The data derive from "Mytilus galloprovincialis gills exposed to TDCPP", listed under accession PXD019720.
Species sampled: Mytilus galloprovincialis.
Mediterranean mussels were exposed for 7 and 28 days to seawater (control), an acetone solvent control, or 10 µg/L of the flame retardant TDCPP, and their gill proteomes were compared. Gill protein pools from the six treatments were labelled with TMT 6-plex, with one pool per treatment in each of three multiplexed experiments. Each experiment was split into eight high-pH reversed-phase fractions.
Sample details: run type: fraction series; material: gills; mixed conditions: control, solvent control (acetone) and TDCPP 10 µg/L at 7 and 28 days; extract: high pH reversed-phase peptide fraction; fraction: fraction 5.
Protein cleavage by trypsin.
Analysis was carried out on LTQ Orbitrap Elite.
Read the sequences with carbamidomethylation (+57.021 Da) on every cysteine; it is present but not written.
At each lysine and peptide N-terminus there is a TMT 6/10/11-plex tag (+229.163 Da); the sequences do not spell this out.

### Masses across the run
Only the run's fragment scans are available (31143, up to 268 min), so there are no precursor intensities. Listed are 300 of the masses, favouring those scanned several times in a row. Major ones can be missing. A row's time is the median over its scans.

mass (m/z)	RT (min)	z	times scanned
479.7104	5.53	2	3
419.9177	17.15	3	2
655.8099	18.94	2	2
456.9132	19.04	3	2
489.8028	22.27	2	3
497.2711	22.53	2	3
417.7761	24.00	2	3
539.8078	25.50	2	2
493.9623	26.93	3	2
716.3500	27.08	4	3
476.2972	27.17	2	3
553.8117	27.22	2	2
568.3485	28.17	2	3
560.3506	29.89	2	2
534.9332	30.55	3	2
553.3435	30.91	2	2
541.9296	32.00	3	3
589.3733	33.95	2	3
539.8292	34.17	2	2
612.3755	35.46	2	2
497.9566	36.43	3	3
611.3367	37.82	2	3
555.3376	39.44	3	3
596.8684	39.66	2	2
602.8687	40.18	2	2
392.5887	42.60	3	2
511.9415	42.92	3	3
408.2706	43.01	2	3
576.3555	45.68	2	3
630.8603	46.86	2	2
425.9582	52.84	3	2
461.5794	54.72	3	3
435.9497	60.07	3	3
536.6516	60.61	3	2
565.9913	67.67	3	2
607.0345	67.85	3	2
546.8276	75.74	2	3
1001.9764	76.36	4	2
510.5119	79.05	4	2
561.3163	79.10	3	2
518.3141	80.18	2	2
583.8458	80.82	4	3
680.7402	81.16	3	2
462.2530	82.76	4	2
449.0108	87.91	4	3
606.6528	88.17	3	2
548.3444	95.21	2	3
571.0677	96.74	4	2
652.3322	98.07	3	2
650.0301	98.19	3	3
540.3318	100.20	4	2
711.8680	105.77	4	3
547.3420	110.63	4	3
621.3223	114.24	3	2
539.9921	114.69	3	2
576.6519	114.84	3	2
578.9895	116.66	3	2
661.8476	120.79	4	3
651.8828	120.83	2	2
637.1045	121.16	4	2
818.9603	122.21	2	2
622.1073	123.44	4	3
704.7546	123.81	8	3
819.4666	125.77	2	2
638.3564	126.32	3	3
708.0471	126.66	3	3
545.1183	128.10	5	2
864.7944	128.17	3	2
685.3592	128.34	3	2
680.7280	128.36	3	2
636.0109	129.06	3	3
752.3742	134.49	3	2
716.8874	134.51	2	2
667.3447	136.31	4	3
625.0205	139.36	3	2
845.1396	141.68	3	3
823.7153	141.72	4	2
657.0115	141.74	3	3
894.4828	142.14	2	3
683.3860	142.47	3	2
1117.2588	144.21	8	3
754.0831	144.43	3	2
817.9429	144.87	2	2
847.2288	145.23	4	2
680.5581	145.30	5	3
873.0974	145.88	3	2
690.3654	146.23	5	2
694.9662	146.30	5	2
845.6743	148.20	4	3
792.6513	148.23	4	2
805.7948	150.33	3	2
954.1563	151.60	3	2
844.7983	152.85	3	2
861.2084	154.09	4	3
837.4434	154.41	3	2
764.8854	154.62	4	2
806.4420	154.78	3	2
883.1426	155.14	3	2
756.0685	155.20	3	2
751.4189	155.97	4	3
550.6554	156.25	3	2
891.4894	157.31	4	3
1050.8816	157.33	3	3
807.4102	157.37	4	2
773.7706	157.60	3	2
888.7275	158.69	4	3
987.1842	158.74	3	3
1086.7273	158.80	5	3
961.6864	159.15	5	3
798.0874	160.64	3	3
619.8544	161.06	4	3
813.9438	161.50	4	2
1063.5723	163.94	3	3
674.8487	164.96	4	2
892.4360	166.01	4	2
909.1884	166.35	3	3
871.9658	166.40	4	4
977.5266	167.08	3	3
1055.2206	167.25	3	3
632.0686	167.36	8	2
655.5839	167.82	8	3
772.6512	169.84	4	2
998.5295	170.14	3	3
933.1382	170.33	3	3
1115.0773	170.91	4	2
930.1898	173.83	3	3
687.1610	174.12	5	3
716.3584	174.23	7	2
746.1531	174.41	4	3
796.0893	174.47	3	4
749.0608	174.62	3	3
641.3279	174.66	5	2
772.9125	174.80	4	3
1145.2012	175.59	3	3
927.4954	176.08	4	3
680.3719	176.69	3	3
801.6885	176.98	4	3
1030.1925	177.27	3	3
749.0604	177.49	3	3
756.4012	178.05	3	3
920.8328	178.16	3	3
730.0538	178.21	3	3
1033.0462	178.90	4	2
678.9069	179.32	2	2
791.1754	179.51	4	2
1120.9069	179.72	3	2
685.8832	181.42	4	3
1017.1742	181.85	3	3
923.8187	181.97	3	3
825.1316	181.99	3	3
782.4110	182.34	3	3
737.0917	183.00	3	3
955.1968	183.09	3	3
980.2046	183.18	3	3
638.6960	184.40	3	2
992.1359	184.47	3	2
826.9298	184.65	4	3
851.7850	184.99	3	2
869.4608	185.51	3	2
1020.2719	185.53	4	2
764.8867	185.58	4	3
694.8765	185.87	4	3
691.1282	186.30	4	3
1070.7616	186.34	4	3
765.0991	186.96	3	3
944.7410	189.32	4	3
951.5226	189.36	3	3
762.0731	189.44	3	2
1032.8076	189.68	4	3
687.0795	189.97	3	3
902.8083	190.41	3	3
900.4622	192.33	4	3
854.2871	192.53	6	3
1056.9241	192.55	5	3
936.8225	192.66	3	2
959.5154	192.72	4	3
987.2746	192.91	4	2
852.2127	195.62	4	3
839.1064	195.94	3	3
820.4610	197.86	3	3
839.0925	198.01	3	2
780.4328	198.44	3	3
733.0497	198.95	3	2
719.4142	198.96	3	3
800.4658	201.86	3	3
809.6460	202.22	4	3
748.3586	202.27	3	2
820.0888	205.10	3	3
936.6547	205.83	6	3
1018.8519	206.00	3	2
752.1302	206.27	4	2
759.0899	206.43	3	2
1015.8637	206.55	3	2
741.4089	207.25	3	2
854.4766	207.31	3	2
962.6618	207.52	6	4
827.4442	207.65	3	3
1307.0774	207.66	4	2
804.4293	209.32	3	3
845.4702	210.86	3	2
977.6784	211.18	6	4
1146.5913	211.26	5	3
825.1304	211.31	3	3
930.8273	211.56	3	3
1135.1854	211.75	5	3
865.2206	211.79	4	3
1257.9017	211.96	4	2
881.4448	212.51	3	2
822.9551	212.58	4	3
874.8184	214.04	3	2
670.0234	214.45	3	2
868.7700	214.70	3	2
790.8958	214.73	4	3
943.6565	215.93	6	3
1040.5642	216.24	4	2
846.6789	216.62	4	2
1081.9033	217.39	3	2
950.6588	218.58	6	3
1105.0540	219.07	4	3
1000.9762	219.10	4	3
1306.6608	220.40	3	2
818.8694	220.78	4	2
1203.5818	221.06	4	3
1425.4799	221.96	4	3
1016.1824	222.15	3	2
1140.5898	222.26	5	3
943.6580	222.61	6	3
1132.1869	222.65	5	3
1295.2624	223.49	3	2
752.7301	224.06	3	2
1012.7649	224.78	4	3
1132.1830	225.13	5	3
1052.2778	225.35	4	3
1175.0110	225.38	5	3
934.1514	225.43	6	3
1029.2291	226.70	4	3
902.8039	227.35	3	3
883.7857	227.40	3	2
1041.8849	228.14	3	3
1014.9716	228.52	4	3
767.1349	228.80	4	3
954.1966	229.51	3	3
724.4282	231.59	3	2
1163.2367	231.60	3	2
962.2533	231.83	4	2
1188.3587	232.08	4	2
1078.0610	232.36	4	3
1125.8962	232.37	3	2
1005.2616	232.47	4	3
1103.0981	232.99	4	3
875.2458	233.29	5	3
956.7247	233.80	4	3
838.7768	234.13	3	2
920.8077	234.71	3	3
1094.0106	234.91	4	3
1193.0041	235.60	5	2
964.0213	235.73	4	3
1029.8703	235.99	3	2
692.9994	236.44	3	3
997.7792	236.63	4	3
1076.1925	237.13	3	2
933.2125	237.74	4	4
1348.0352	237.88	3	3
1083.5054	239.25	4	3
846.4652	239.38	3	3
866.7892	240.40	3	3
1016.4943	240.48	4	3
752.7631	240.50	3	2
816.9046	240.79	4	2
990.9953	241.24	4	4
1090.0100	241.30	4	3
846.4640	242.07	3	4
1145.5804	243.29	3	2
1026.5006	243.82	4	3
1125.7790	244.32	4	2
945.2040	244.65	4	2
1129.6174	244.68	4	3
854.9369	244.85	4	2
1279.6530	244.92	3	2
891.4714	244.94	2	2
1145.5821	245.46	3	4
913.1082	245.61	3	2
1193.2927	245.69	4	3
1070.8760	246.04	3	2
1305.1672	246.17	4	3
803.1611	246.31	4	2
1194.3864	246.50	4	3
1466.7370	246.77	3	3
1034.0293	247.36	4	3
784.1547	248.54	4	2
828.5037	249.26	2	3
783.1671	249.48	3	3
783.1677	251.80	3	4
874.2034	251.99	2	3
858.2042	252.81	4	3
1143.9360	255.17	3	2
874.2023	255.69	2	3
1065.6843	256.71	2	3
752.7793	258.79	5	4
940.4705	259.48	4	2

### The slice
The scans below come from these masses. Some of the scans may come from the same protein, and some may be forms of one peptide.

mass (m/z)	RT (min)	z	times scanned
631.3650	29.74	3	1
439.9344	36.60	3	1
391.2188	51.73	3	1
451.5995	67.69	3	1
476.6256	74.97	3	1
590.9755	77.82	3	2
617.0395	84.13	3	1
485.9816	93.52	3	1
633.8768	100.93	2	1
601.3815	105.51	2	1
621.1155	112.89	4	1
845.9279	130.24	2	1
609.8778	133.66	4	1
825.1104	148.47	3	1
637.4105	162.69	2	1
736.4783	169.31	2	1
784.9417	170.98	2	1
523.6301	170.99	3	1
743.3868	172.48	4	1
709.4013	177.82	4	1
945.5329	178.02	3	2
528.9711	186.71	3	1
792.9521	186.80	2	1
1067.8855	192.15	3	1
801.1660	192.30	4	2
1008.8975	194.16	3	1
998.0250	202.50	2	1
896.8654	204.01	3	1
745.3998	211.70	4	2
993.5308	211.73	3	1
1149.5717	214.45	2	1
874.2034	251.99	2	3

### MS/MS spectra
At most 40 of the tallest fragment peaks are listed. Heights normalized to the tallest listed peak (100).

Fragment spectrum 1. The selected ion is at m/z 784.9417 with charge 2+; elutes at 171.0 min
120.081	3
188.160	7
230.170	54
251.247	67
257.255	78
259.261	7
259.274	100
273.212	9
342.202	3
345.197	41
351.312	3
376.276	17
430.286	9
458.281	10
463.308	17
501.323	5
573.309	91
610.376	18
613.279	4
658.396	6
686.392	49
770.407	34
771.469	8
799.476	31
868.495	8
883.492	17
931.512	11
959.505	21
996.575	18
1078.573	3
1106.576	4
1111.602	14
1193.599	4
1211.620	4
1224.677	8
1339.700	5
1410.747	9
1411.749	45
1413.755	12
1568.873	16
What each peak is:
- 376.276: y1+ +K
- 463.308: y2+ +S
- 610.376: y3+ +F
- 770.407: y4+ +C
- 883.492: y5+ +L
- 996.575: y6+ +L
- 1111.602: y7+ +D
- 1224.677: y8+ +I
- 345.197: b1+ +D
- 458.281: b2+ +I
- 573.309: b3+ +D
- 686.392: b4+ +L
- 799.476: b5+ +L
- 959.505: b6+ +C
- 1106.576: b7+ +F
- 1193.599: b8+ +S
- 430.286: a2+
- 658.396: a4+
- 931.512: a6+
- 1078.573: a7+
- 1568.873: parent+
- 342.202: internal IDL
- 120.081: imm. F
- 230.170: cleaved tag
Peptide matches:
1) DIDLLCFSK, probability 99%
Protein: Death domain-containing protein (AM593_10463, A0A3R5Q5S8)

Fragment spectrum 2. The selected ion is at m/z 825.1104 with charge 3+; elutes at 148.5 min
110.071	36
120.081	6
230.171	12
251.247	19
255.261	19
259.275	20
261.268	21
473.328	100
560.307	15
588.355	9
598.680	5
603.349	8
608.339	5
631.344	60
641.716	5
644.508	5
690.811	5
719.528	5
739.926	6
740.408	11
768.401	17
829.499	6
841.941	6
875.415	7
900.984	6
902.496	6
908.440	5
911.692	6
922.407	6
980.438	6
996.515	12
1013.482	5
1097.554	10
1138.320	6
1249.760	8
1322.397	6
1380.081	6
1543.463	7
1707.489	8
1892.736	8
What each peak is:
- 473.328: y2+ +PK
- 588.355: y3+ +D
- 829.499: y5+ +QL
- 560.307: b3+ +VAC
- 631.344: b4+ +A
- 768.401: b5+ +H
- 996.515: b7+ +LD
- 1097.554: b8+ +T
- 603.349: a4+
- 740.408: a5+
- 110.071: imm. H
- 120.081: imm. F
- 230.171: cleaved tag
Peptide matches:
1) VACAHLDTIGETFQLDPK, probability 90%
Protein: T-complex protein 1 subunit epsilon (MGAL_10B076912, A0A8B6BGH3)

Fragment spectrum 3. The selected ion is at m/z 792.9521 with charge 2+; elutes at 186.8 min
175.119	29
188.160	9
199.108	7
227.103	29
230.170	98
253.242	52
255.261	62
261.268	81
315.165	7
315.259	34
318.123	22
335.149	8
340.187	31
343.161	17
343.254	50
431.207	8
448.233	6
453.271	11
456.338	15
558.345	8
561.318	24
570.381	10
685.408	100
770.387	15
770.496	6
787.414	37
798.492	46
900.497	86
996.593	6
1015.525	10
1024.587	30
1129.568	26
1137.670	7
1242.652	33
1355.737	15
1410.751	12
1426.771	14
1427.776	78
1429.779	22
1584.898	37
What each peak is:
- 175.119: y1+ +R
- 335.149: y2+ +C
- 448.233: y3+ +L
- 561.318: y4+ +L
- 787.414: y6+ +PE
- 900.497: y7+ +L
- 1015.525: y8+ +D
- 1129.568: y9+ +N
- 1242.652: y10+ +I
- 343.254: b1+ +L
- 456.338: b2+ +I
- 570.381: b3+ +N
- 685.408: b4+ +D
- 798.492: b5+ +L
- 1024.587: b7+ +PE
- 1137.670: b8+ +L
- 318.123: y2-NH3+
- 431.207: y3-NH3+
- 770.387: y6-NH3+
- 315.259: a1+
- 770.496: a5+
- 996.593: a7+
- 1584.898: parent+
- 199.108: internal PE-CO
- 227.103: internal PE
- 340.187: internal LPE
- 343.161: internal IND
- 453.271: internal LPEL
- 230.170: cleaved tag
Peptide matches:
1) LINDLPELLCR, probability 99%
Protein: Programmed cell death 6-interacting protein (MGAL_10B068196, A0A8B6D9E3)

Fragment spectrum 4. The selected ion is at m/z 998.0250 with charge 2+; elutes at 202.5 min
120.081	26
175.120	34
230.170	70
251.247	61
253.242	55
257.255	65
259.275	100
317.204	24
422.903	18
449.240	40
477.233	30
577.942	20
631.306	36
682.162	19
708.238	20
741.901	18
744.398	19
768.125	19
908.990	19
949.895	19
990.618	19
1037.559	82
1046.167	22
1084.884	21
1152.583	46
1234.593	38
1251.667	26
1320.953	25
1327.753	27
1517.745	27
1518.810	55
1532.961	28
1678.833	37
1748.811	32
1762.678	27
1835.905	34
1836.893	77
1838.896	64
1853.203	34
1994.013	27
What each peak is:
- 175.120: y1+ +R
- 1037.559: y9+
- 1152.583: y10+ +D
- 1251.667: y11+ +V
- 1518.810: y14+ +PGI
- 1678.833: y15+ +C
- 317.204: b1+ +S
- 477.233: b2+ +C
- 631.306: b4+ +PG
- 744.398: b5+ +I
- 1234.593: b9+
- 1517.745: b12-H2O+
- 449.240: a2+
- 120.081: imm. F
- 230.170: cleaved tag
Peptide matches:
1) SCPGIVDEFLTSVVSR, probability 99%
Protein: non-specific serine/threonine protein kinase (MGAL_10B038689, A0A8B6E8L2)

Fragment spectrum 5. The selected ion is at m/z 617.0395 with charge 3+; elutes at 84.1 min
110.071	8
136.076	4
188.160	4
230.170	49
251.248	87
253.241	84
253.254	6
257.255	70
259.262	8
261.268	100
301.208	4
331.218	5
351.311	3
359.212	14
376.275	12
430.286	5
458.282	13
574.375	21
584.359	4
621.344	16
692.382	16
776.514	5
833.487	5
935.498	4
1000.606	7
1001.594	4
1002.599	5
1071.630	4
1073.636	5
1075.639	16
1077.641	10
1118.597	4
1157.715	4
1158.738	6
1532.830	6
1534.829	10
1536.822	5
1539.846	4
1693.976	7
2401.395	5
What each peak is:
- 376.275: y1+ +K
- 574.375: y3+ +PT
- 359.212: b1+ +E
- 458.282: b2+ +V
- 621.344: b3+ +Y
- 692.382: b4+ +A
- 331.218: a1+
- 430.286: a2+
- 136.076: imm. Y
- 230.170: cleaved tag
Peptide matches:
1) EVYAPEKPTK, probability 99%
Protein: Adenylate/nucleoside-diphosphate kinase (MGAL_10B016192, A0A8B6EXD2)

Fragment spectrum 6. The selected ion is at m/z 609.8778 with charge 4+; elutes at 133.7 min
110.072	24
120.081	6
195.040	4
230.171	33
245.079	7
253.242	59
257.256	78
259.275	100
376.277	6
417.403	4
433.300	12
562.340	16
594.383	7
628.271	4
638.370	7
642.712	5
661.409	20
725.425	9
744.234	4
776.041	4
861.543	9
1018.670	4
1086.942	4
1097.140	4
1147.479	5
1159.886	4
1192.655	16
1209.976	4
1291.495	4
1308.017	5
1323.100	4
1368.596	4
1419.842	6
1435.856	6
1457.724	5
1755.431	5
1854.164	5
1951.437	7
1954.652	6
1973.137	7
What each peak is:
- 376.277: y1+ +K
- 433.300: y2+ +G
- 562.340: y3+ +E
- 661.409: y4+ +V
- 1018.670: y5+ +K
- 1192.655: b6+
- 120.081: imm. F
- 230.171: cleaved tag
Peptide matches:
1) KDVDFELIKVEGK, probability 99%
Protein: T-complex protein 1 subunit epsilon (MGAL_10B076912, A0A8B6BGH3)

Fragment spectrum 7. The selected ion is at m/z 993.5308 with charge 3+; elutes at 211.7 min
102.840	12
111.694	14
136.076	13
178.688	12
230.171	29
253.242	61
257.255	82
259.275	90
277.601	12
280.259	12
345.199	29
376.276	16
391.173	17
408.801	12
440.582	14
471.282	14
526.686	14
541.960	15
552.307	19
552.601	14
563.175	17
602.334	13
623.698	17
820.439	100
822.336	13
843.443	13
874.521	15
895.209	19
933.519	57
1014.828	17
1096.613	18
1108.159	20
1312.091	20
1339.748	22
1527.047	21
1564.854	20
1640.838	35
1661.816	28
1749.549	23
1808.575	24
What each peak is:
- 376.276: y1+ +K
- 1339.748: y7+
- 1640.838: y9+ +WD
- 345.199: b1+ +D
- 602.334: b4+ +IGS
- 820.439: b6+ +FA
- 933.519: b7+ +L
- 136.076: imm. Y
- 230.171: cleaved tag
Peptide matches:
1) DIGSFALYEIWDSEENFKK, probability 90%
Protein: EF-hand domain-containing protein (MGAL_10B051891, A0A8B6DN95)

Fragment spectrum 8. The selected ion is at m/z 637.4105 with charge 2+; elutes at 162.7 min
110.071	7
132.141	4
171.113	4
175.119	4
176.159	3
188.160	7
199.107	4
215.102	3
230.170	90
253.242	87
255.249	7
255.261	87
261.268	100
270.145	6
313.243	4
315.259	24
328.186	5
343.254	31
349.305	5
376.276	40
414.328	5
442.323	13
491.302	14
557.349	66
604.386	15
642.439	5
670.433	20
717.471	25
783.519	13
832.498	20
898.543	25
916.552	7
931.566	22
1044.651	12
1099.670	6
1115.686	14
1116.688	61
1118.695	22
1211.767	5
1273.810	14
What each peak is:
- 376.276: y1+ +K
- 491.302: y2+ +D
- 604.386: y3+ +L
- 717.471: y4+ +L
- 832.498: y5+ +D
- 931.566: y6+ +V
- 343.254: b1+ +L
- 442.323: b2+ +V
- 557.349: b3+ +D
- 670.433: b4+ +L
- 783.519: b5+ +L
- 898.543: b6+ +D
- 315.259: a1+
- 414.328: a2+
- 642.439: a4+
- 1273.810: parent+
- 328.186: internal VDL
- 230.170: cleaved tag
Peptide matches:
1) LVDLLDK, probability 98%
Protein: TOM1-like protein 2 (MGAL_10B092367A, A0A8B6GRI0)

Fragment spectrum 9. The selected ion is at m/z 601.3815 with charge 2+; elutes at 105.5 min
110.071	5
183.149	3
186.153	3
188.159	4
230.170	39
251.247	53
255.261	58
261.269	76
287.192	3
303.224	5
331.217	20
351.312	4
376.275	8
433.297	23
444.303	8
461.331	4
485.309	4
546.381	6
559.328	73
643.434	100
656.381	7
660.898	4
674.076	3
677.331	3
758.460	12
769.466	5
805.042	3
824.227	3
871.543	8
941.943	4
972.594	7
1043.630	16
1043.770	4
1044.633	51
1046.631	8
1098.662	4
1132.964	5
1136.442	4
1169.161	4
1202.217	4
What each peak is:
- 376.275: y1+ +K
- 433.297: y2+ +G
- 546.381: y3+ +I
- 643.434: y4+ +P
- 758.460: y5+ +D
- 871.543: y6+ +L
- 331.217: b1+ +T
- 444.303: b2+ +L
- 559.328: b3+ +D
- 656.381: b4+ +P
- 769.466: b5+ +I
- 303.224: a1+
- 230.170: cleaved tag
Peptide matches:
1) TLDPIGK, probability 99%
Protein: Programmed cell death 6-interacting protein (MGAL_10B068196, A0A8B6D9E3)

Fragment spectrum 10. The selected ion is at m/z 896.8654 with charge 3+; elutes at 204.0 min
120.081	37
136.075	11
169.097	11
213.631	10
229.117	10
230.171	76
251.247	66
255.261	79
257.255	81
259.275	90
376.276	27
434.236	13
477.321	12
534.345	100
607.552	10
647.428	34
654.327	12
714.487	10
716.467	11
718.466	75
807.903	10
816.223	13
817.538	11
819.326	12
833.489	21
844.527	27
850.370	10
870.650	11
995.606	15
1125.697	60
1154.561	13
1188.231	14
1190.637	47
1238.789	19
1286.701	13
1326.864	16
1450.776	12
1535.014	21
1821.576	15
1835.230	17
What each peak is:
- 376.276: y1+ +K
- 477.321: y2+ +T
- 534.345: y3+ +G
- 647.428: y4+ +I
- 718.466: y5+ +A
- 833.489: y6+ +D
- 1190.637: y9+ +DEL
- 1450.776: y11+ +FI
- 716.467: b2+ +EK
- 844.527: b3+ +Q
- 1125.697: b6+ +PAI
- 1238.789: b7+ +I
- 1286.701: y10-NH3+
- 995.606: b5-NH3+
- 169.097: internal PA
- 229.117: internal ID
- 120.081: imm. F
- 230.171: cleaved tag
Peptide matches:
1) EKQPAIIFIDELDAIGTK, probability 99%
Protein: 26S proteasome regulatory subunit T5 (MGAL_10B045249, A0A8B6BI87)

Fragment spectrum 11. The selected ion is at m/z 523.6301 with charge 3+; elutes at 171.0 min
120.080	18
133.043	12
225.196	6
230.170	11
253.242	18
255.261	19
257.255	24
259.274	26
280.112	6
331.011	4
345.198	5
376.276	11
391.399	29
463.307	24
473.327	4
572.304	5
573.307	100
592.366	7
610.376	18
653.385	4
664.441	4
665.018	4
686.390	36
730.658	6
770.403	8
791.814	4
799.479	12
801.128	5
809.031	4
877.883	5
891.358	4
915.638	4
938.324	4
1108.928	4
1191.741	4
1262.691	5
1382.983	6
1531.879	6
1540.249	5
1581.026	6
Same neutral mass as scan 1, at another charge and at about the same time. The peaks in common include scan 1's b1+, b3+, b4+, b5+, y1+, y2+, y3+ and y4+.
What each peak is:
- 376.276: y1+ +K
- 463.307: y2+ +S
- 610.376: y3+ +F
- 770.403: y4+ +C
- 345.198: b1+ +D
- 573.307: b3+ +ID
- 686.390: b4+ +L
- 799.479: b5+ +L
- 592.366: y3-H2O+
- 120.080: imm. F
- 133.043: imm. C(cam)
- 230.170: cleaved tag
Peptide matches:
1) DIDLLCFSK, probability 99%
Protein: Death domain-containing protein (AM593_10463, A0A3R5Q5S8)

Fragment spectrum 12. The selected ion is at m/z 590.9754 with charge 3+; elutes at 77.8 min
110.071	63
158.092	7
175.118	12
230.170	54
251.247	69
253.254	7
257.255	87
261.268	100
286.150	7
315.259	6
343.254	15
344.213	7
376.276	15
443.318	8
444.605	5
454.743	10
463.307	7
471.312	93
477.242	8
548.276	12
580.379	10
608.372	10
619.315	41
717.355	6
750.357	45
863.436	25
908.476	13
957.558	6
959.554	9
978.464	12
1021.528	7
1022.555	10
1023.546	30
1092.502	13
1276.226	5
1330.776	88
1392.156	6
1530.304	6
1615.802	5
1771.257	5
What each peak is:
- 175.118: y1+ +R
- 477.242: y4+ +SSQ
- 548.276: y5+ +A
- 619.315: y6+ +A
- 750.357: y7+ +M
- 863.436: y8+ +L
- 978.464: y9+ +D
- 1092.502: y10+ +N
- 343.254: b1+ +L
- 471.312: b2+ +Q
- 608.372: b3+ +H
- 908.476: b6+ +AND
- 454.743: b6++
- 158.092: y1-NH3+
- 286.150: y2-NH3+
- 315.259: a1+
- 443.318: a2+
- 580.379: a3+
- 110.071: imm. H
- 230.170: cleaved tag
Peptide matches:
1) LQHANDLMAASSQR, probability 99%
Protein: Programmed cell death 6-interacting protein (MGAL_10B068196, A0A8B6D9E3)

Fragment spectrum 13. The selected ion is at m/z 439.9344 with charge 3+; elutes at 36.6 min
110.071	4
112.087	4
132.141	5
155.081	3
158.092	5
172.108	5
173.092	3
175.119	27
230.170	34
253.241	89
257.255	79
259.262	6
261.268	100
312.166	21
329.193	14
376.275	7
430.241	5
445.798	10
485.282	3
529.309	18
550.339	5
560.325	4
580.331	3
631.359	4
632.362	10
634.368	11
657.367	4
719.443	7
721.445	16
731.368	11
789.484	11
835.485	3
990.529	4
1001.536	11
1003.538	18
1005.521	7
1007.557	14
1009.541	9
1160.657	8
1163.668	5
What each peak is:
- 175.119: y1+ +R
- 329.193: y3+ +PG
- 430.241: y4+ +T
- 529.309: y5+ +V
- 731.368: y7+ +SD
- 789.484: b3+ +KSD
- 158.092: y1-NH3+
- 312.166: y3-NH3+
- 112.087: imm. R-NH3
- 230.170: cleaved tag
Peptide matches:
1) KSDVTPGR, probability 99%
Protein: EF-hand domain-containing protein (MGAL_10B051891, A0A8B6DN95)

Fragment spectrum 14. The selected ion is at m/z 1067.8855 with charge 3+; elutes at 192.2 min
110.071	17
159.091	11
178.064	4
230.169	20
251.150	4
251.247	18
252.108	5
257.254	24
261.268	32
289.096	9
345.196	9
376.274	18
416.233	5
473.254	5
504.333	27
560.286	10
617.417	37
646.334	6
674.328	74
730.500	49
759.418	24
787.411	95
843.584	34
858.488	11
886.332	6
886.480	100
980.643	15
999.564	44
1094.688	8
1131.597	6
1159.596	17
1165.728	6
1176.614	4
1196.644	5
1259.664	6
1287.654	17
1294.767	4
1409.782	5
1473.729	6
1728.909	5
What each peak is:
- 376.274: y1+ +K
- 504.333: y2+ +Q
- 617.417: y3+ +L
- 730.500: y4+ +L
- 843.584: y5+ +L
- 980.643: y6+ +H
- 1094.688: y7+ +N
- 1165.728: y8+ +A
- 1294.767: y9+ +E
- 1409.782: y10+ +D
- 1728.909: y13+ +GFD
- 345.196: b1+ +D
- 416.233: b2+ +A
- 473.254: b3+ +G
- 560.286: b4+ +S
- 674.328: b5+ +N
- 787.411: b6+ +L
- 886.480: b7+ +V
- 999.564: b8+ +I
- 1159.596: b9+ +C
- 1287.654: b10+ +Q
- 1473.729: b11+ +W
- 646.334: a5+
- 759.418: a6+
- 858.488: a7+
- 1131.597: a9+
- 1259.664: a10+
- 251.150: internal HL
- 252.108: internal NH
- 289.096: internal CQ
- 110.071: imm. H
- 159.091: imm. W
- 230.169: cleaved tag
Peptide matches:
1) DAGSNLVICQWGFDDEANHLLLQK, probability 99%
Protein: T-complex protein 1 subunit epsilon (MGAL_10B076912, A0A8B6BGH3)

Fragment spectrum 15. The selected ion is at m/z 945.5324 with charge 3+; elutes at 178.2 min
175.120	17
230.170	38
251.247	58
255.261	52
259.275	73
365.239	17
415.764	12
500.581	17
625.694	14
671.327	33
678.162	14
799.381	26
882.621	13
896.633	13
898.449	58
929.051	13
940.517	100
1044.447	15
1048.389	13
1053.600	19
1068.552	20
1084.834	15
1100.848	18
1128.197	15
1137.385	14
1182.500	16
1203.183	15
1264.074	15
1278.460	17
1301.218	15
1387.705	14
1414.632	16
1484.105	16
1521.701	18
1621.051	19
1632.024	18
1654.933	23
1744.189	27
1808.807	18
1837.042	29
What each peak is:
- 175.120: y1+ +R
- 940.517: y8+
- 1053.600: y9+ +L
- 671.327: b3+ +YYD
- 799.381: b4+ +Q
- 898.449: b5+ +V
- 1068.552: b7+ +VA
- 365.239: a1+
- 230.170: cleaved tag
Peptide matches:
1) YYDQVVAIENKLPIAENQIR, probability 90%
Protein: Programmed cell death 6-interacting protein (MGAL_10B068196, A0A8B6D9E3)

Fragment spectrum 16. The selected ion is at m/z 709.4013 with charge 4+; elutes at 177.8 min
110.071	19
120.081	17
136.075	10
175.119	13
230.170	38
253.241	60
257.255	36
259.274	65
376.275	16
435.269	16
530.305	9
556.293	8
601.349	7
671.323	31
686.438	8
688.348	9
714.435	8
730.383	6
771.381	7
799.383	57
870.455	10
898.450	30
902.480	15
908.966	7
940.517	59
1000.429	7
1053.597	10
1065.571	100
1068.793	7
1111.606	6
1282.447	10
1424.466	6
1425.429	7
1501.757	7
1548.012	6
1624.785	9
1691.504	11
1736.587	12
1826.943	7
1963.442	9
Same neutral mass as scan 15, at another charge and at about the same time. Recurring here: scan 15's b3+, b4+, b5+, y1+, y8+ and y9+.
What each peak is:
- 175.119: y1+ +R
- 530.305: y4+ +NQI
- 730.383: y6+ +AE
- 940.517: y8+ +PI
- 1053.597: y9+ +L
- 556.293: b2+ +YY
- 671.323: b3+ +D
- 799.383: b4+ +Q
- 898.450: b5+ +V
- 771.381: a4+
- 870.455: a5+
- 601.349: internal ENK
- 714.435: internal IENK
- 136.075: imm. Y
- 230.170: cleaved tag
Peptide matches:
1) YYDQVVAIENKLPIAENQIR, probability 90%
Protein: Programmed cell death 6-interacting protein (MGAL_10B068196, A0A8B6D9E3)

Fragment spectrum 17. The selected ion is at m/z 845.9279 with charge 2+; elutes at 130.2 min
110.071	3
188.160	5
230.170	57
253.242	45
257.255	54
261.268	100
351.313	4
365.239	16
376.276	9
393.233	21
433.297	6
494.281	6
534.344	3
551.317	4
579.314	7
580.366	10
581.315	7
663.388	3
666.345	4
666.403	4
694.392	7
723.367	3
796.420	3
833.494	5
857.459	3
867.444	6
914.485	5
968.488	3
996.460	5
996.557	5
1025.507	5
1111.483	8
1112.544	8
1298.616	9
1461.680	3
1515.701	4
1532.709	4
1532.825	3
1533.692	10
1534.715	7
What each peak is:
- 376.276: y1+ +K
- 433.297: y2+ +G
- 580.366: y3+ +F
- 867.444: y6+ +GDD
- 968.488: y7+ +T
- 1025.507: y8+ +G
- 1112.544: y9+ +S
- 1298.616: y10+ +W
- 393.233: b1+ +Y
- 579.314: b2+ +W
- 666.345: b3+ +S
- 723.367: b4+ +G
- 996.460: b7+ +TGD
- 1111.483: b8+ +D
- 365.239: a1+
- 551.317: a2+
- 230.170: cleaved tag
Peptide matches:
1) YWSGTGDDFGK, probability 99%
Protein: Glycoside hydrolase family 5 domain-containing protein (MGAL_10B049370, A0A8B6EGW6)

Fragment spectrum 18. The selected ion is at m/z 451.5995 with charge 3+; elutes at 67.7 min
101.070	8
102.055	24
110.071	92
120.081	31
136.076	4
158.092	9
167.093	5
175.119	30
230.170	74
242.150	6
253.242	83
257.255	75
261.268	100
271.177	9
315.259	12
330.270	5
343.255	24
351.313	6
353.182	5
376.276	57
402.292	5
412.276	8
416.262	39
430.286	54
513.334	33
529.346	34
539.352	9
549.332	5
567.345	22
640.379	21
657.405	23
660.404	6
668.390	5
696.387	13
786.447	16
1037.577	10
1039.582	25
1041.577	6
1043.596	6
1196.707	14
What each peak is:
- 175.119: y1+ +R
- 416.262: y4+ +GAL
- 529.346: y5+ +I
- 657.405: y6+ +Q
- 786.447: y7+ +E
- 343.255: b1+ +I
- 430.286: b2+ +S
- 567.345: b3+ +H
- 696.387: b4+ +E
- 158.092: y1-NH3+
- 271.177: y2-NH3+
- 640.379: y6-NH3+
- 412.276: b2-H2O+
- 549.332: b3-H2O+
- 315.259: a1+
- 402.292: a2+
- 539.352: a3+
- 668.390: a4+
- 242.150: internal QI
- 101.070: imm. Q
- 102.055: imm. E
- 110.071: imm. H
- 230.170: cleaved tag
Peptide matches:
1) ISHEQIGALR, probability 99%
Protein: A-kinase anchor protein 9 (MGAL_10B047318, A0A8B6F8E0)

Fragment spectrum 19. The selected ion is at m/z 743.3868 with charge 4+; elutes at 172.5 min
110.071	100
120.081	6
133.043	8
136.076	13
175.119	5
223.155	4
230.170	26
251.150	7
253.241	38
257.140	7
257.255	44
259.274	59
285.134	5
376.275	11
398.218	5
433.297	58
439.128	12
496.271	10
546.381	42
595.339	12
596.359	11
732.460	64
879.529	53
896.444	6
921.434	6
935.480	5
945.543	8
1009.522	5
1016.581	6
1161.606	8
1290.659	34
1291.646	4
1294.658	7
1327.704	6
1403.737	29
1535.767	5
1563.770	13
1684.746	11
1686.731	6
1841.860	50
What each peak is:
- 376.275: y1+ +K
- 433.297: y2+ +G
- 546.381: y3+ +I
- 732.460: y4+ +W
- 879.529: y5+ +F
- 1016.581: y6+ +H
- 945.543: b4+
- 1161.606: b6+ +SE
- 1290.659: b7+ +E
- 1403.737: b8+ +L
- 1563.770: b9+ +C
- 1841.860: b11+ +YD
- 921.434: b11++
- 1535.767: a9+
- 223.155: internal LH-CO
- 251.150: internal LH
- 257.140: internal HF-CO
- 285.134: internal HF
- 398.218: internal LHF
- 439.128: internal CYD
- 110.071: imm. H
- 120.081: imm. F
- 133.043: imm. C(cam)
- 136.076: imm. Y
- 230.170: cleaved tag
Peptide matches:
1) KNEDSEELCYDLHFWIGK, probability 99%
Protein: Actin-modulator (MGAL_10B082711, A0A8B6HGI4)

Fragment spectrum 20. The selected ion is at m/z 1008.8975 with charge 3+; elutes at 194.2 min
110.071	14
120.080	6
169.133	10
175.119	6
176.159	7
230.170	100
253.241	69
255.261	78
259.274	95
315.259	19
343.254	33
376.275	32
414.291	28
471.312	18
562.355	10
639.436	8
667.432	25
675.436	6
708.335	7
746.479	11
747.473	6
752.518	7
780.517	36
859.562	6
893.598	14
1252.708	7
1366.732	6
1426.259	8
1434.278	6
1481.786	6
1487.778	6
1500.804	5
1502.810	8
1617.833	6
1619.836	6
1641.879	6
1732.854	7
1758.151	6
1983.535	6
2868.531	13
What each peak is:
- 376.275: y1+ +K
- 562.355: y2+ +W
- 675.436: y3+ +L
- 746.479: y4+ +A
- 859.562: y5+ +I
- 343.254: b1+ +L
- 414.291: b2+ +A
- 471.312: b3+ +G
- 667.432: b5+ +PV
- 780.517: b6+ +L
- 893.598: b7+ +L
- 1366.732: b11+
- 315.259: a1+
- 639.436: a5+
- 752.518: a6+
- 230.170: cleaved tag
Peptide matches:
1) LAGPVLLNEDDQALSRDEIALWK, probability 99%
Protein: Cilia- and flagella-associated protein 46 (MGAL_10B045638, A0A8B6CHP5)

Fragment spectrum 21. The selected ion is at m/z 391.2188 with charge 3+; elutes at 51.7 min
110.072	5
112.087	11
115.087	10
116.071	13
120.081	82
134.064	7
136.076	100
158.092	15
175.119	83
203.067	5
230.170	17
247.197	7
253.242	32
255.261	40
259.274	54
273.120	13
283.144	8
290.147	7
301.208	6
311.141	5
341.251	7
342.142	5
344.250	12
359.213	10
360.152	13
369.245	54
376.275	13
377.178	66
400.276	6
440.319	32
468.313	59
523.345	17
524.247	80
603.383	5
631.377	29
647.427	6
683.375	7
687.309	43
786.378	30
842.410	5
What each peak is:
- 175.119: y1+ +R
- 290.147: y2+ +D
- 377.178: y3+ +S
- 524.247: y4+ +F
- 687.309: y5+ +Y
- 786.378: y6+ +V
- 158.092: y1-NH3+
- 273.120: y2-NH3+
- 360.152: y3-NH3+
- 468.313: b2-NH3+
- 631.377: b3-NH3+
- 203.067: internal SD
- 283.144: internal YF-CO
- 311.141: internal YF
- 112.087: imm. R-NH3
- 120.081: imm. F
- 136.076: imm. Y
- 230.170: cleaved tag
Peptide matches:
1) RVYFSDR, probability 99%
Protein: CFA20 domain-containing protein (MGAL_10B003809, A0A8B6G720)

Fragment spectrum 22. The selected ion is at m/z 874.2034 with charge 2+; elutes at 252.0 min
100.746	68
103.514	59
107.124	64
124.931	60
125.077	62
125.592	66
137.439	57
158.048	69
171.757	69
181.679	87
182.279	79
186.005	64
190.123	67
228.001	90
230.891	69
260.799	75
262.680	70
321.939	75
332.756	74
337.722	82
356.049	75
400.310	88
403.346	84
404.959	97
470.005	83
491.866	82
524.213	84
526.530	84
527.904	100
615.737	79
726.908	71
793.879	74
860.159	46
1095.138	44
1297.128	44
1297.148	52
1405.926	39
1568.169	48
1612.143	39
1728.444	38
What each peak is: no assignments
Peptide matches: not identified

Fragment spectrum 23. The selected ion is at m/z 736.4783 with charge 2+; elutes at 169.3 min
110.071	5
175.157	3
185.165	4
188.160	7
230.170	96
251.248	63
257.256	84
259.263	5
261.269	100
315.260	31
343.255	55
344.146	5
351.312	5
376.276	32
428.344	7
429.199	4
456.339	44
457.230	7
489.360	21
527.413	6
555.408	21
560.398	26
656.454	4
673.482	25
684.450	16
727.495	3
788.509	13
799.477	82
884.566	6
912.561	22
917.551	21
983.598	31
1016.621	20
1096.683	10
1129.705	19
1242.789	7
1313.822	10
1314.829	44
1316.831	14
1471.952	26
What each peak is:
- 376.276: y1+ +K
- 489.360: y2+ +L
- 560.398: y3+ +A
- 673.482: y4+ +I
- 788.509: y5+ +D
- 917.551: y6+ +E
- 1016.621: y7+ +V
- 1129.705: y8+ +L
- 343.255: b1+ +L
- 456.339: b2+ +L
- 555.408: b3+ +V
- 684.450: b4+ +E
- 799.477: b5+ +D
- 912.561: b6+ +I
- 983.598: b7+ +A
- 1096.683: b8+ +L
- 656.454: y4-NH3+
- 315.260: a1+
- 428.344: a2+
- 527.413: a3+
- 884.566: a6+
- 1471.952: parent+
- 344.146: internal VED
- 429.199: internal EDIA
- 457.230: internal LVED
- 230.170: cleaved tag
Peptide matches:
1) LLVEDIALK, probability 99%
Protein: Hypoxia up-regulated protein 1 (MGAL_10B092176B, A0A8B6D5X1)

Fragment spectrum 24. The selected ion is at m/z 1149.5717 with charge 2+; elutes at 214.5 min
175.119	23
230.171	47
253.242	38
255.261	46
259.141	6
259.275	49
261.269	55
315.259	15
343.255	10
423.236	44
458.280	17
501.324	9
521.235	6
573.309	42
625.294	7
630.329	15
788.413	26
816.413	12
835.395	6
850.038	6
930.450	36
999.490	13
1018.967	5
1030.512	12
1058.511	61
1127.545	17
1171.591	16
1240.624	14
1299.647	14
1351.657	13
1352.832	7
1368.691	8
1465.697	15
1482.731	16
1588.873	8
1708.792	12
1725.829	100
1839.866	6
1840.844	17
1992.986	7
What each peak is:
- 175.119: y1+ +R
- 423.236: y3+ +FT
- 625.294: y5+ +SD
- 999.490: y8+ +FNL
- 1127.545: y9+ +Q
- 1240.624: y10+ +I
- 1368.691: y11+ +Q
- 1482.731: y12+ +N
- 1725.829: y14+ +GW
- 1840.844: y15+ +D
- 343.255: b1+ +L
- 458.280: b2+ +D
- 573.309: b3+ +D
- 630.329: b4+ +G
- 816.413: b5+ +W
- 930.450: b6+ +N
- 1058.511: b7+ +Q
- 1171.591: b8+ +I
- 1299.647: b9+ +Q
- 259.141: y2-NH3+
- 521.235: y4-NH3+
- 835.395: y7-NH3+
- 1351.657: y11-NH3+
- 1465.697: y12-NH3+
- 1708.792: y14-NH3+
- 315.259: a1+
- 788.413: a5+
- 1030.512: a7+
- 230.171: cleaved tag
Peptide matches:
1) LDDGWNQIQFNLSDFTR, probability 99%
Protein: CFA20 domain-containing protein (MGAL_10B003809, A0A8B6G720)

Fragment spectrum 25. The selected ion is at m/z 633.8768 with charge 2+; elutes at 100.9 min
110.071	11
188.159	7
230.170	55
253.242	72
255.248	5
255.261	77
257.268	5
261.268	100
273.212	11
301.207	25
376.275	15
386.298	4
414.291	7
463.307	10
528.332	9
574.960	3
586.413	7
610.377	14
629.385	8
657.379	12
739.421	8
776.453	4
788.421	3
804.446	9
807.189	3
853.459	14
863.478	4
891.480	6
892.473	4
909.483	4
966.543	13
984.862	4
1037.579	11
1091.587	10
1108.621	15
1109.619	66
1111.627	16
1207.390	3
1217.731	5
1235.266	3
What each peak is:
- 376.275: y1+ +K
- 463.307: y2+ +S
- 610.377: y3+ +F
- 739.421: y4+ +E
- 853.459: y5+ +N
- 966.543: y6+ +L
- 301.207: b1+ +A
- 414.291: b2+ +L
- 528.332: b3+ +N
- 657.379: b4+ +E
- 804.446: b5+ +F
- 891.480: b6+ +S
- 273.212: a1+
- 386.298: a2+
- 629.385: a4+
- 776.453: a5+
- 863.478: a6+
- 230.170: cleaved tag
Peptide matches:
1) ALNEFSK, probability 99%
Protein: Programmed cell death 6-interacting protein (MGAL_10B068196, A0A8B6D9E3)

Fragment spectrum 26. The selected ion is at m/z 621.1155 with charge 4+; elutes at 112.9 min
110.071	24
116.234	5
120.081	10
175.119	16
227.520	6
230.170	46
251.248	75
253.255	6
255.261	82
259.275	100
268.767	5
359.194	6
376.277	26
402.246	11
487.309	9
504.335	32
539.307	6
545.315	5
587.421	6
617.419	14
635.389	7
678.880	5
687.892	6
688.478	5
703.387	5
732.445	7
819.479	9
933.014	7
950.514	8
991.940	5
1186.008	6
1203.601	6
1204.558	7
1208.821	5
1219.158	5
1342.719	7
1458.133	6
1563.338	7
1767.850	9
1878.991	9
What each peak is:
- 376.277: y1+ +K
- 504.335: y2+ +Q
- 617.419: y3+ +L
- 732.445: y4+ +D
- 819.479: y5+ +S
- 950.514: y6+ +M
- 587.421: b1+ +K
- 688.478: b2+ +T
- 933.014: b10++
- 487.309: y2-NH3+
- 230.170: cleaved tag
Peptide matches:
1) KTEKDELMSDLQK, probability 99%
Protein: Programmed cell death 6-interacting protein (MGAL_10B068196, A0A8B6D9E3)

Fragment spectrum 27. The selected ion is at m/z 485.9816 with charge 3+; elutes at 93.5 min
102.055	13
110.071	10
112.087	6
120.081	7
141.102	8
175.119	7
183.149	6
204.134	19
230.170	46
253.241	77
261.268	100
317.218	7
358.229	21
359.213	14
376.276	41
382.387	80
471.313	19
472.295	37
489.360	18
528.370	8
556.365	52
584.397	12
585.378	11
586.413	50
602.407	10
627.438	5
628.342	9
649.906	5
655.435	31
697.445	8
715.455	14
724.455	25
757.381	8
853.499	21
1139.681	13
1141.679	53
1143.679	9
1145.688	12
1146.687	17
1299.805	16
What each peak is:
- 376.276: y1+ +K
- 489.360: y2+ +I
- 586.413: y3+ +P
- 715.455: y4+ +E
- 358.229: y4++
- 359.213: b1+ +E
- 472.295: b2+ +L
- 585.378: b3+ +L
- 697.445: y4-H2O+
- 724.455: b4-NH3+
- 853.499: b5-NH3+
- 102.055: imm. E
- 112.087: imm. R-NH3
- 230.170: cleaved tag
Peptide matches:
1) ELLREPIK, probability 99%
Protein: Cilia- and flagella-associated protein 46 (MGAL_10B045638, A0A8B6CHP5)

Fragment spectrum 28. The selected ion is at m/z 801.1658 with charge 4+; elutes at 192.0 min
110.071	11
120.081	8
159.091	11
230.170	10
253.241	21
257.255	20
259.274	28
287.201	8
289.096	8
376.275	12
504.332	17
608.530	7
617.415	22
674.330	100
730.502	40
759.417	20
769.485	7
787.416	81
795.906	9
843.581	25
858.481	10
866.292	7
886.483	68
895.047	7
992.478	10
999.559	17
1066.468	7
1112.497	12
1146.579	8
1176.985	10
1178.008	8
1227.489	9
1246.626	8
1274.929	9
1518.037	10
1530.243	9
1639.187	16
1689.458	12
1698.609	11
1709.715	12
The same neutral mass as scan 14, at another charge and at about the same time. Shared peaks include scan 14's b6+, b7+, b8+, y1+, y2+, y3+, y4+ and y5+.
What each peak is:
- 376.275: y1+ +K
- 504.332: y2+ +Q
- 617.415: y3+ +L
- 730.502: y4+ +L
- 843.581: y5+ +L
- 674.330: b5+
- 787.416: b6+ +L
- 886.483: b7+ +V
- 999.559: b8+ +I
- 759.417: a6+
- 858.481: a7+
- 289.096: internal CQ
- 110.071: imm. H
- 120.081: imm. F
- 159.091: imm. W
- 230.170: cleaved tag
Peptide matches:
1) DAGSNLVICQWGFDDEANHLLLQK, probability 90%
Protein: T-complex protein 1 subunit epsilon (MGAL_10B076912, A0A8B6BGH3)

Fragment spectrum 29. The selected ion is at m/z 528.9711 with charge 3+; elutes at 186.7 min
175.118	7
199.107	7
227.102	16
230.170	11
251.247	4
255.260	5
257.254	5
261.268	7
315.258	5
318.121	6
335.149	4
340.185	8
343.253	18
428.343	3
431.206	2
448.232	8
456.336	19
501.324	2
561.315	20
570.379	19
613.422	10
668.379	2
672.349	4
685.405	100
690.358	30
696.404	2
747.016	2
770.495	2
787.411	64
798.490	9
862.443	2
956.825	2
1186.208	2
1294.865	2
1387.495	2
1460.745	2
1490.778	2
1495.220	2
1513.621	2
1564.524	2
The same neutral mass as scan 3, in a different charge state and at about the same time. The peaks in common include scan 3's b3+, b4+, b5+, y1+, y2+, y3+, y4+ and y6+.
What each peak is:
- 175.118: y1+ +R
- 335.149: y2+ +C
- 448.232: y3+ +L
- 561.315: y4+ +L
- 690.358: y5+ +E
- 787.411: y6+ +P
- 343.253: b1+ +L
- 456.336: b2+ +I
- 570.379: b3+ +N
- 685.405: b4+ +D
- 798.490: b5+ +L
- 318.121: y2-NH3+
- 431.206: y3-NH3+
- 672.349: y5-H2O+
- 668.379: b4-NH3+
- 315.258: a1+
- 428.343: a2+
- 770.495: a5+
- 199.107: internal PE-CO
- 227.102: internal PE
- 340.185: internal LPE
- 230.170: cleaved tag
Peptide matches:
1) LINDLPELLCR, probability 99%
Protein: Programmed cell death 6-interacting protein (MGAL_10B068196, A0A8B6D9E3)

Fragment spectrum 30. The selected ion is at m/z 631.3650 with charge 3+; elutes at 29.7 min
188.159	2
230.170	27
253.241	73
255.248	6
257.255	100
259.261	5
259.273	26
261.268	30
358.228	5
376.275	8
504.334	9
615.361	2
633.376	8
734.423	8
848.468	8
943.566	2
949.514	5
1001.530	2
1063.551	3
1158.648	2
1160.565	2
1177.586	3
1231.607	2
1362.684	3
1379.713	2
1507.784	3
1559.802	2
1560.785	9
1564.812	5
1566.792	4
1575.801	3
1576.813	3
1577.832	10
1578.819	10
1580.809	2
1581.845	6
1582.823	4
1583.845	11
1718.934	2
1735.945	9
What each peak is:
- 376.275: y1+ +K
- 504.334: y2+ +Q
- 633.376: y3+ +E
- 734.423: y4+ +T
- 848.468: y5+ +N
- 949.514: y6+ +T
- 1063.551: y7+ +N
- 358.228: b1+ +Q
- 943.566: b4+ +KNN
- 615.361: y3-H2O+
- 1160.565: y8-NH3+
- 230.170: cleaved tag
Peptide matches:
1) QKNNTNTEQK, probability 99%
Protein: Beta/gamma crystallin 'Greek key' domain-containing protein (MGAL_10B016810, A0A8B6BM26)

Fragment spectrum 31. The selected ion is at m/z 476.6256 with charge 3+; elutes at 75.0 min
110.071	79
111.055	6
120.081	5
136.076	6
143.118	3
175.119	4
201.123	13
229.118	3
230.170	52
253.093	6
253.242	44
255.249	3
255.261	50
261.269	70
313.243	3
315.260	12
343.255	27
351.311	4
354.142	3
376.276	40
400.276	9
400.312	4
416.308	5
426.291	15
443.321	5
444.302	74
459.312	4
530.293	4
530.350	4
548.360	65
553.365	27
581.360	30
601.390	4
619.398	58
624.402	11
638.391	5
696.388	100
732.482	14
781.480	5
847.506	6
What each peak is:
- 376.276: y1+ +K
- 548.360: y3+ +AT
- 619.398: y4+ +A
- 732.482: y5+ +L
- 847.506: y6+ +D
- 343.255: b1+ +I
- 444.302: b2+ +T
- 581.360: b3+ +H
- 696.388: b4+ +D
- 459.312: y2-H2O+
- 530.350: y3-H2O+
- 601.390: y4-H2O+
- 426.291: b2-H2O+
- 315.260: a1+
- 416.308: a2+
- 553.365: a3+
- 201.123: internal DL-CO
- 229.118: internal DL
- 253.093: internal HD
- 354.142: internal THD
- 110.071: imm. H
- 230.170: cleaved tag
Peptide matches:
1) ITHDLAATK, probability 99%
Protein: 26S proteasome regulatory subunit T5 (MGAL_10B045249, A0A8B6BI87)

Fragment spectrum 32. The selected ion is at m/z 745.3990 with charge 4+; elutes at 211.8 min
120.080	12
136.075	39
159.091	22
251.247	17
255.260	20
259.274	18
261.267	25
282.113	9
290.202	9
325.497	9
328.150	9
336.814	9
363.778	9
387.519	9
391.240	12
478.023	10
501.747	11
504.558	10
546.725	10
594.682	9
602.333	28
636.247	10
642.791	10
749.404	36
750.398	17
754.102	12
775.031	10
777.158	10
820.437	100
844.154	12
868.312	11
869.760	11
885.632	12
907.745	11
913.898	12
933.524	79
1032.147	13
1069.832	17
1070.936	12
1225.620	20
Same neutral mass as scan 7, at another charge and at about the same time. Shared peaks include scan 7's b4+, b6+ and b7+.
What each peak is:
- 602.333: b4+
- 749.404: b5+ +F
- 820.437: b6+ +A
- 933.524: b7+ +L
- 1225.620: b9+ +YE
- 120.080: imm. F
- 136.075: imm. Y
- 159.091: imm. W
Peptide matches:
1) DIGSFALYEIWDSEENFKK, probability 90%
Protein: EF-hand domain-containing protein (MGAL_10B051891, A0A8B6DN95)

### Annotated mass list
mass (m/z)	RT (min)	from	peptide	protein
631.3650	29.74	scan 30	QKNNTNTEQK	Beta/gamma crystallin 'Greek key' domain-containing protein (A0A8B6BM26)
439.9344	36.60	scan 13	KSDVTPGR	EF-hand domain-containing protein (A0A8B6DN95)
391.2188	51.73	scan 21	RVYFSDR	CFA20 domain-containing protein (A0A8B6G720)
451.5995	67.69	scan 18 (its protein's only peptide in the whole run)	ISHEQIGALR	A-kinase anchor protein 9 (A0A8B6F8E0) (rests on one peptide)
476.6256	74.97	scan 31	ITHDLAATK	26S proteasome regulatory subunit T5 (A0A8B6BI87)
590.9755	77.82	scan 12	LQHANDLMAASSQR	Programmed cell death 6-interacting protein (A0A8B6D9E3)
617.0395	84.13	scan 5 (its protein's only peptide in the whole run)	EVYAPEKPTK	Adenylate/nucleoside-diphosphate kinase (A0A8B6EXD2) (rests on one peptide)
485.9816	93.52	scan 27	ELLREPIK	Cilia- and flagella-associated protein 46 (A0A8B6CHP5)
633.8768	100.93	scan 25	ALNEFSK	Programmed cell death 6-interacting protein (A0A8B6D9E3)
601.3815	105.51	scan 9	TLDPIGK	Programmed cell death 6-interacting protein (A0A8B6D9E3)
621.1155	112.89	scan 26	KTEKDELMSDLQK	Programmed cell death 6-interacting protein (A0A8B6D9E3)
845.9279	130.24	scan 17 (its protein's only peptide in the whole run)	YWSGTGDDFGK	Glycoside hydrolase family 5 domain-containing protein (A0A8B6EGW6) (rests on one peptide)
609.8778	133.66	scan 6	KDVDFELIKVEGK	T-complex protein 1 subunit epsilon (A0A8B6BGH3)
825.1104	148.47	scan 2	VACAHLDTIGETFQLDPK	T-complex protein 1 subunit epsilon (A0A8B6BGH3)
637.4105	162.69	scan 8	LVDLLDK	TOM1-like protein 2 (A0A8B6GRI0)
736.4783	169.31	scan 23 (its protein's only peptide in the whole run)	LLVEDIALK	Hypoxia up-regulated protein 1 (A0A8B6D5X1) (rests on one peptide)
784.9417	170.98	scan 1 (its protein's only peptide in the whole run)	DIDLLCFSK	Death domain-containing protein (A0A3R5Q5S8) (rests on one peptide)
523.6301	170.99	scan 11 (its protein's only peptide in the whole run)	DIDLLCFSK	Death domain-containing protein (A0A3R5Q5S8) (rests on one peptide)
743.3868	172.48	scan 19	KNEDSEELCYDLHFWIGK	Actin-modulator (A0A8B6HGI4)
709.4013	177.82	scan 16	YYDQVVAIENKLPIAENQIR	Programmed cell death 6-interacting protein (A0A8B6D9E3)
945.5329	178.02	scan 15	YYDQVVAIENKLPIAENQIR	Programmed cell death 6-interacting protein (A0A8B6D9E3)
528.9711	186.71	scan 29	LINDLPELLCR	Programmed cell death 6-interacting protein (A0A8B6D9E3)
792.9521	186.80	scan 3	LINDLPELLCR	Programmed cell death 6-interacting protein (A0A8B6D9E3)
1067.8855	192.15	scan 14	DAGSNLVICQWGFDDEANHLLLQK	T-complex protein 1 subunit epsilon (A0A8B6BGH3)
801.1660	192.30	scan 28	DAGSNLVICQWGFDDEANHLLLQK	T-complex protein 1 subunit epsilon (A0A8B6BGH3)
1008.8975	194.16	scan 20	LAGPVLLNEDDQALSRDEIALWK	Cilia- and flagella-associated protein 46 (A0A8B6CHP5)
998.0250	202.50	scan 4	SCPGIVDEFLTSVVSR	non-specific serine/threonine protein kinase (A0A8B6E8L2)
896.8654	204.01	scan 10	EKQPAIIFIDELDAIGTK	26S proteasome regulatory subunit T5 (A0A8B6BI87)
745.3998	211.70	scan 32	DIGSFALYEIWDSEENFKK	EF-hand domain-containing protein (A0A8B6DN95)
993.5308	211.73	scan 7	DIGSFALYEIWDSEENFKK	EF-hand domain-containing protein (A0A8B6DN95)
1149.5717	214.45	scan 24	LDDGWNQIQFNLSDFTR	CFA20 domain-containing protein (A0A8B6G720)
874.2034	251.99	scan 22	unknown	-

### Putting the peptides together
- Scans 2, 6, 14 and 28: 3 peptides of T-complex protein 1 subunit epsilon (MGAL_10B076912, A0A8B6BGH3). These scans cover residues 143-160, 202-214 and 294-317 of its 541 residues.
- Scans 3, 9, 12, 15, 16, 25, 26 and 29: 6 peptides of Programmed cell death 6-interacting protein (MGAL_10B068196, A0A8B6D9E3). These scans cover residues 40-46, 69-88, 278-291, 329-335, 439-449 and 702-714 of its 883 residues.
- Scans 7, 13 and 32: 2 peptides of EF-hand domain-containing protein (MGAL_10B051891, A0A8B6DN95). These scans cover residues 159-166 and 272-290 of its 326 residues.
- Scans 10 and 31: 2 peptides of 26S proteasome regulatory subunit T5 (MGAL_10B045249, A0A8B6BI87). These scans cover residues 50-58 and 266-283 of its 428 residues.
- Scans 20 and 27: 2 peptides of Cilia- and flagella-associated protein 46 (MGAL_10B045638, A0A8B6CHP5). These scans cover residues 1127-1134 and 1717-1739 of its 2877 residues.
- Scans 21 and 24: 2 peptides of CFA20 domain-containing protein (MGAL_10B003809, A0A8B6G720). These scans cover residues 125-141 and 164-170 of its 195 residues.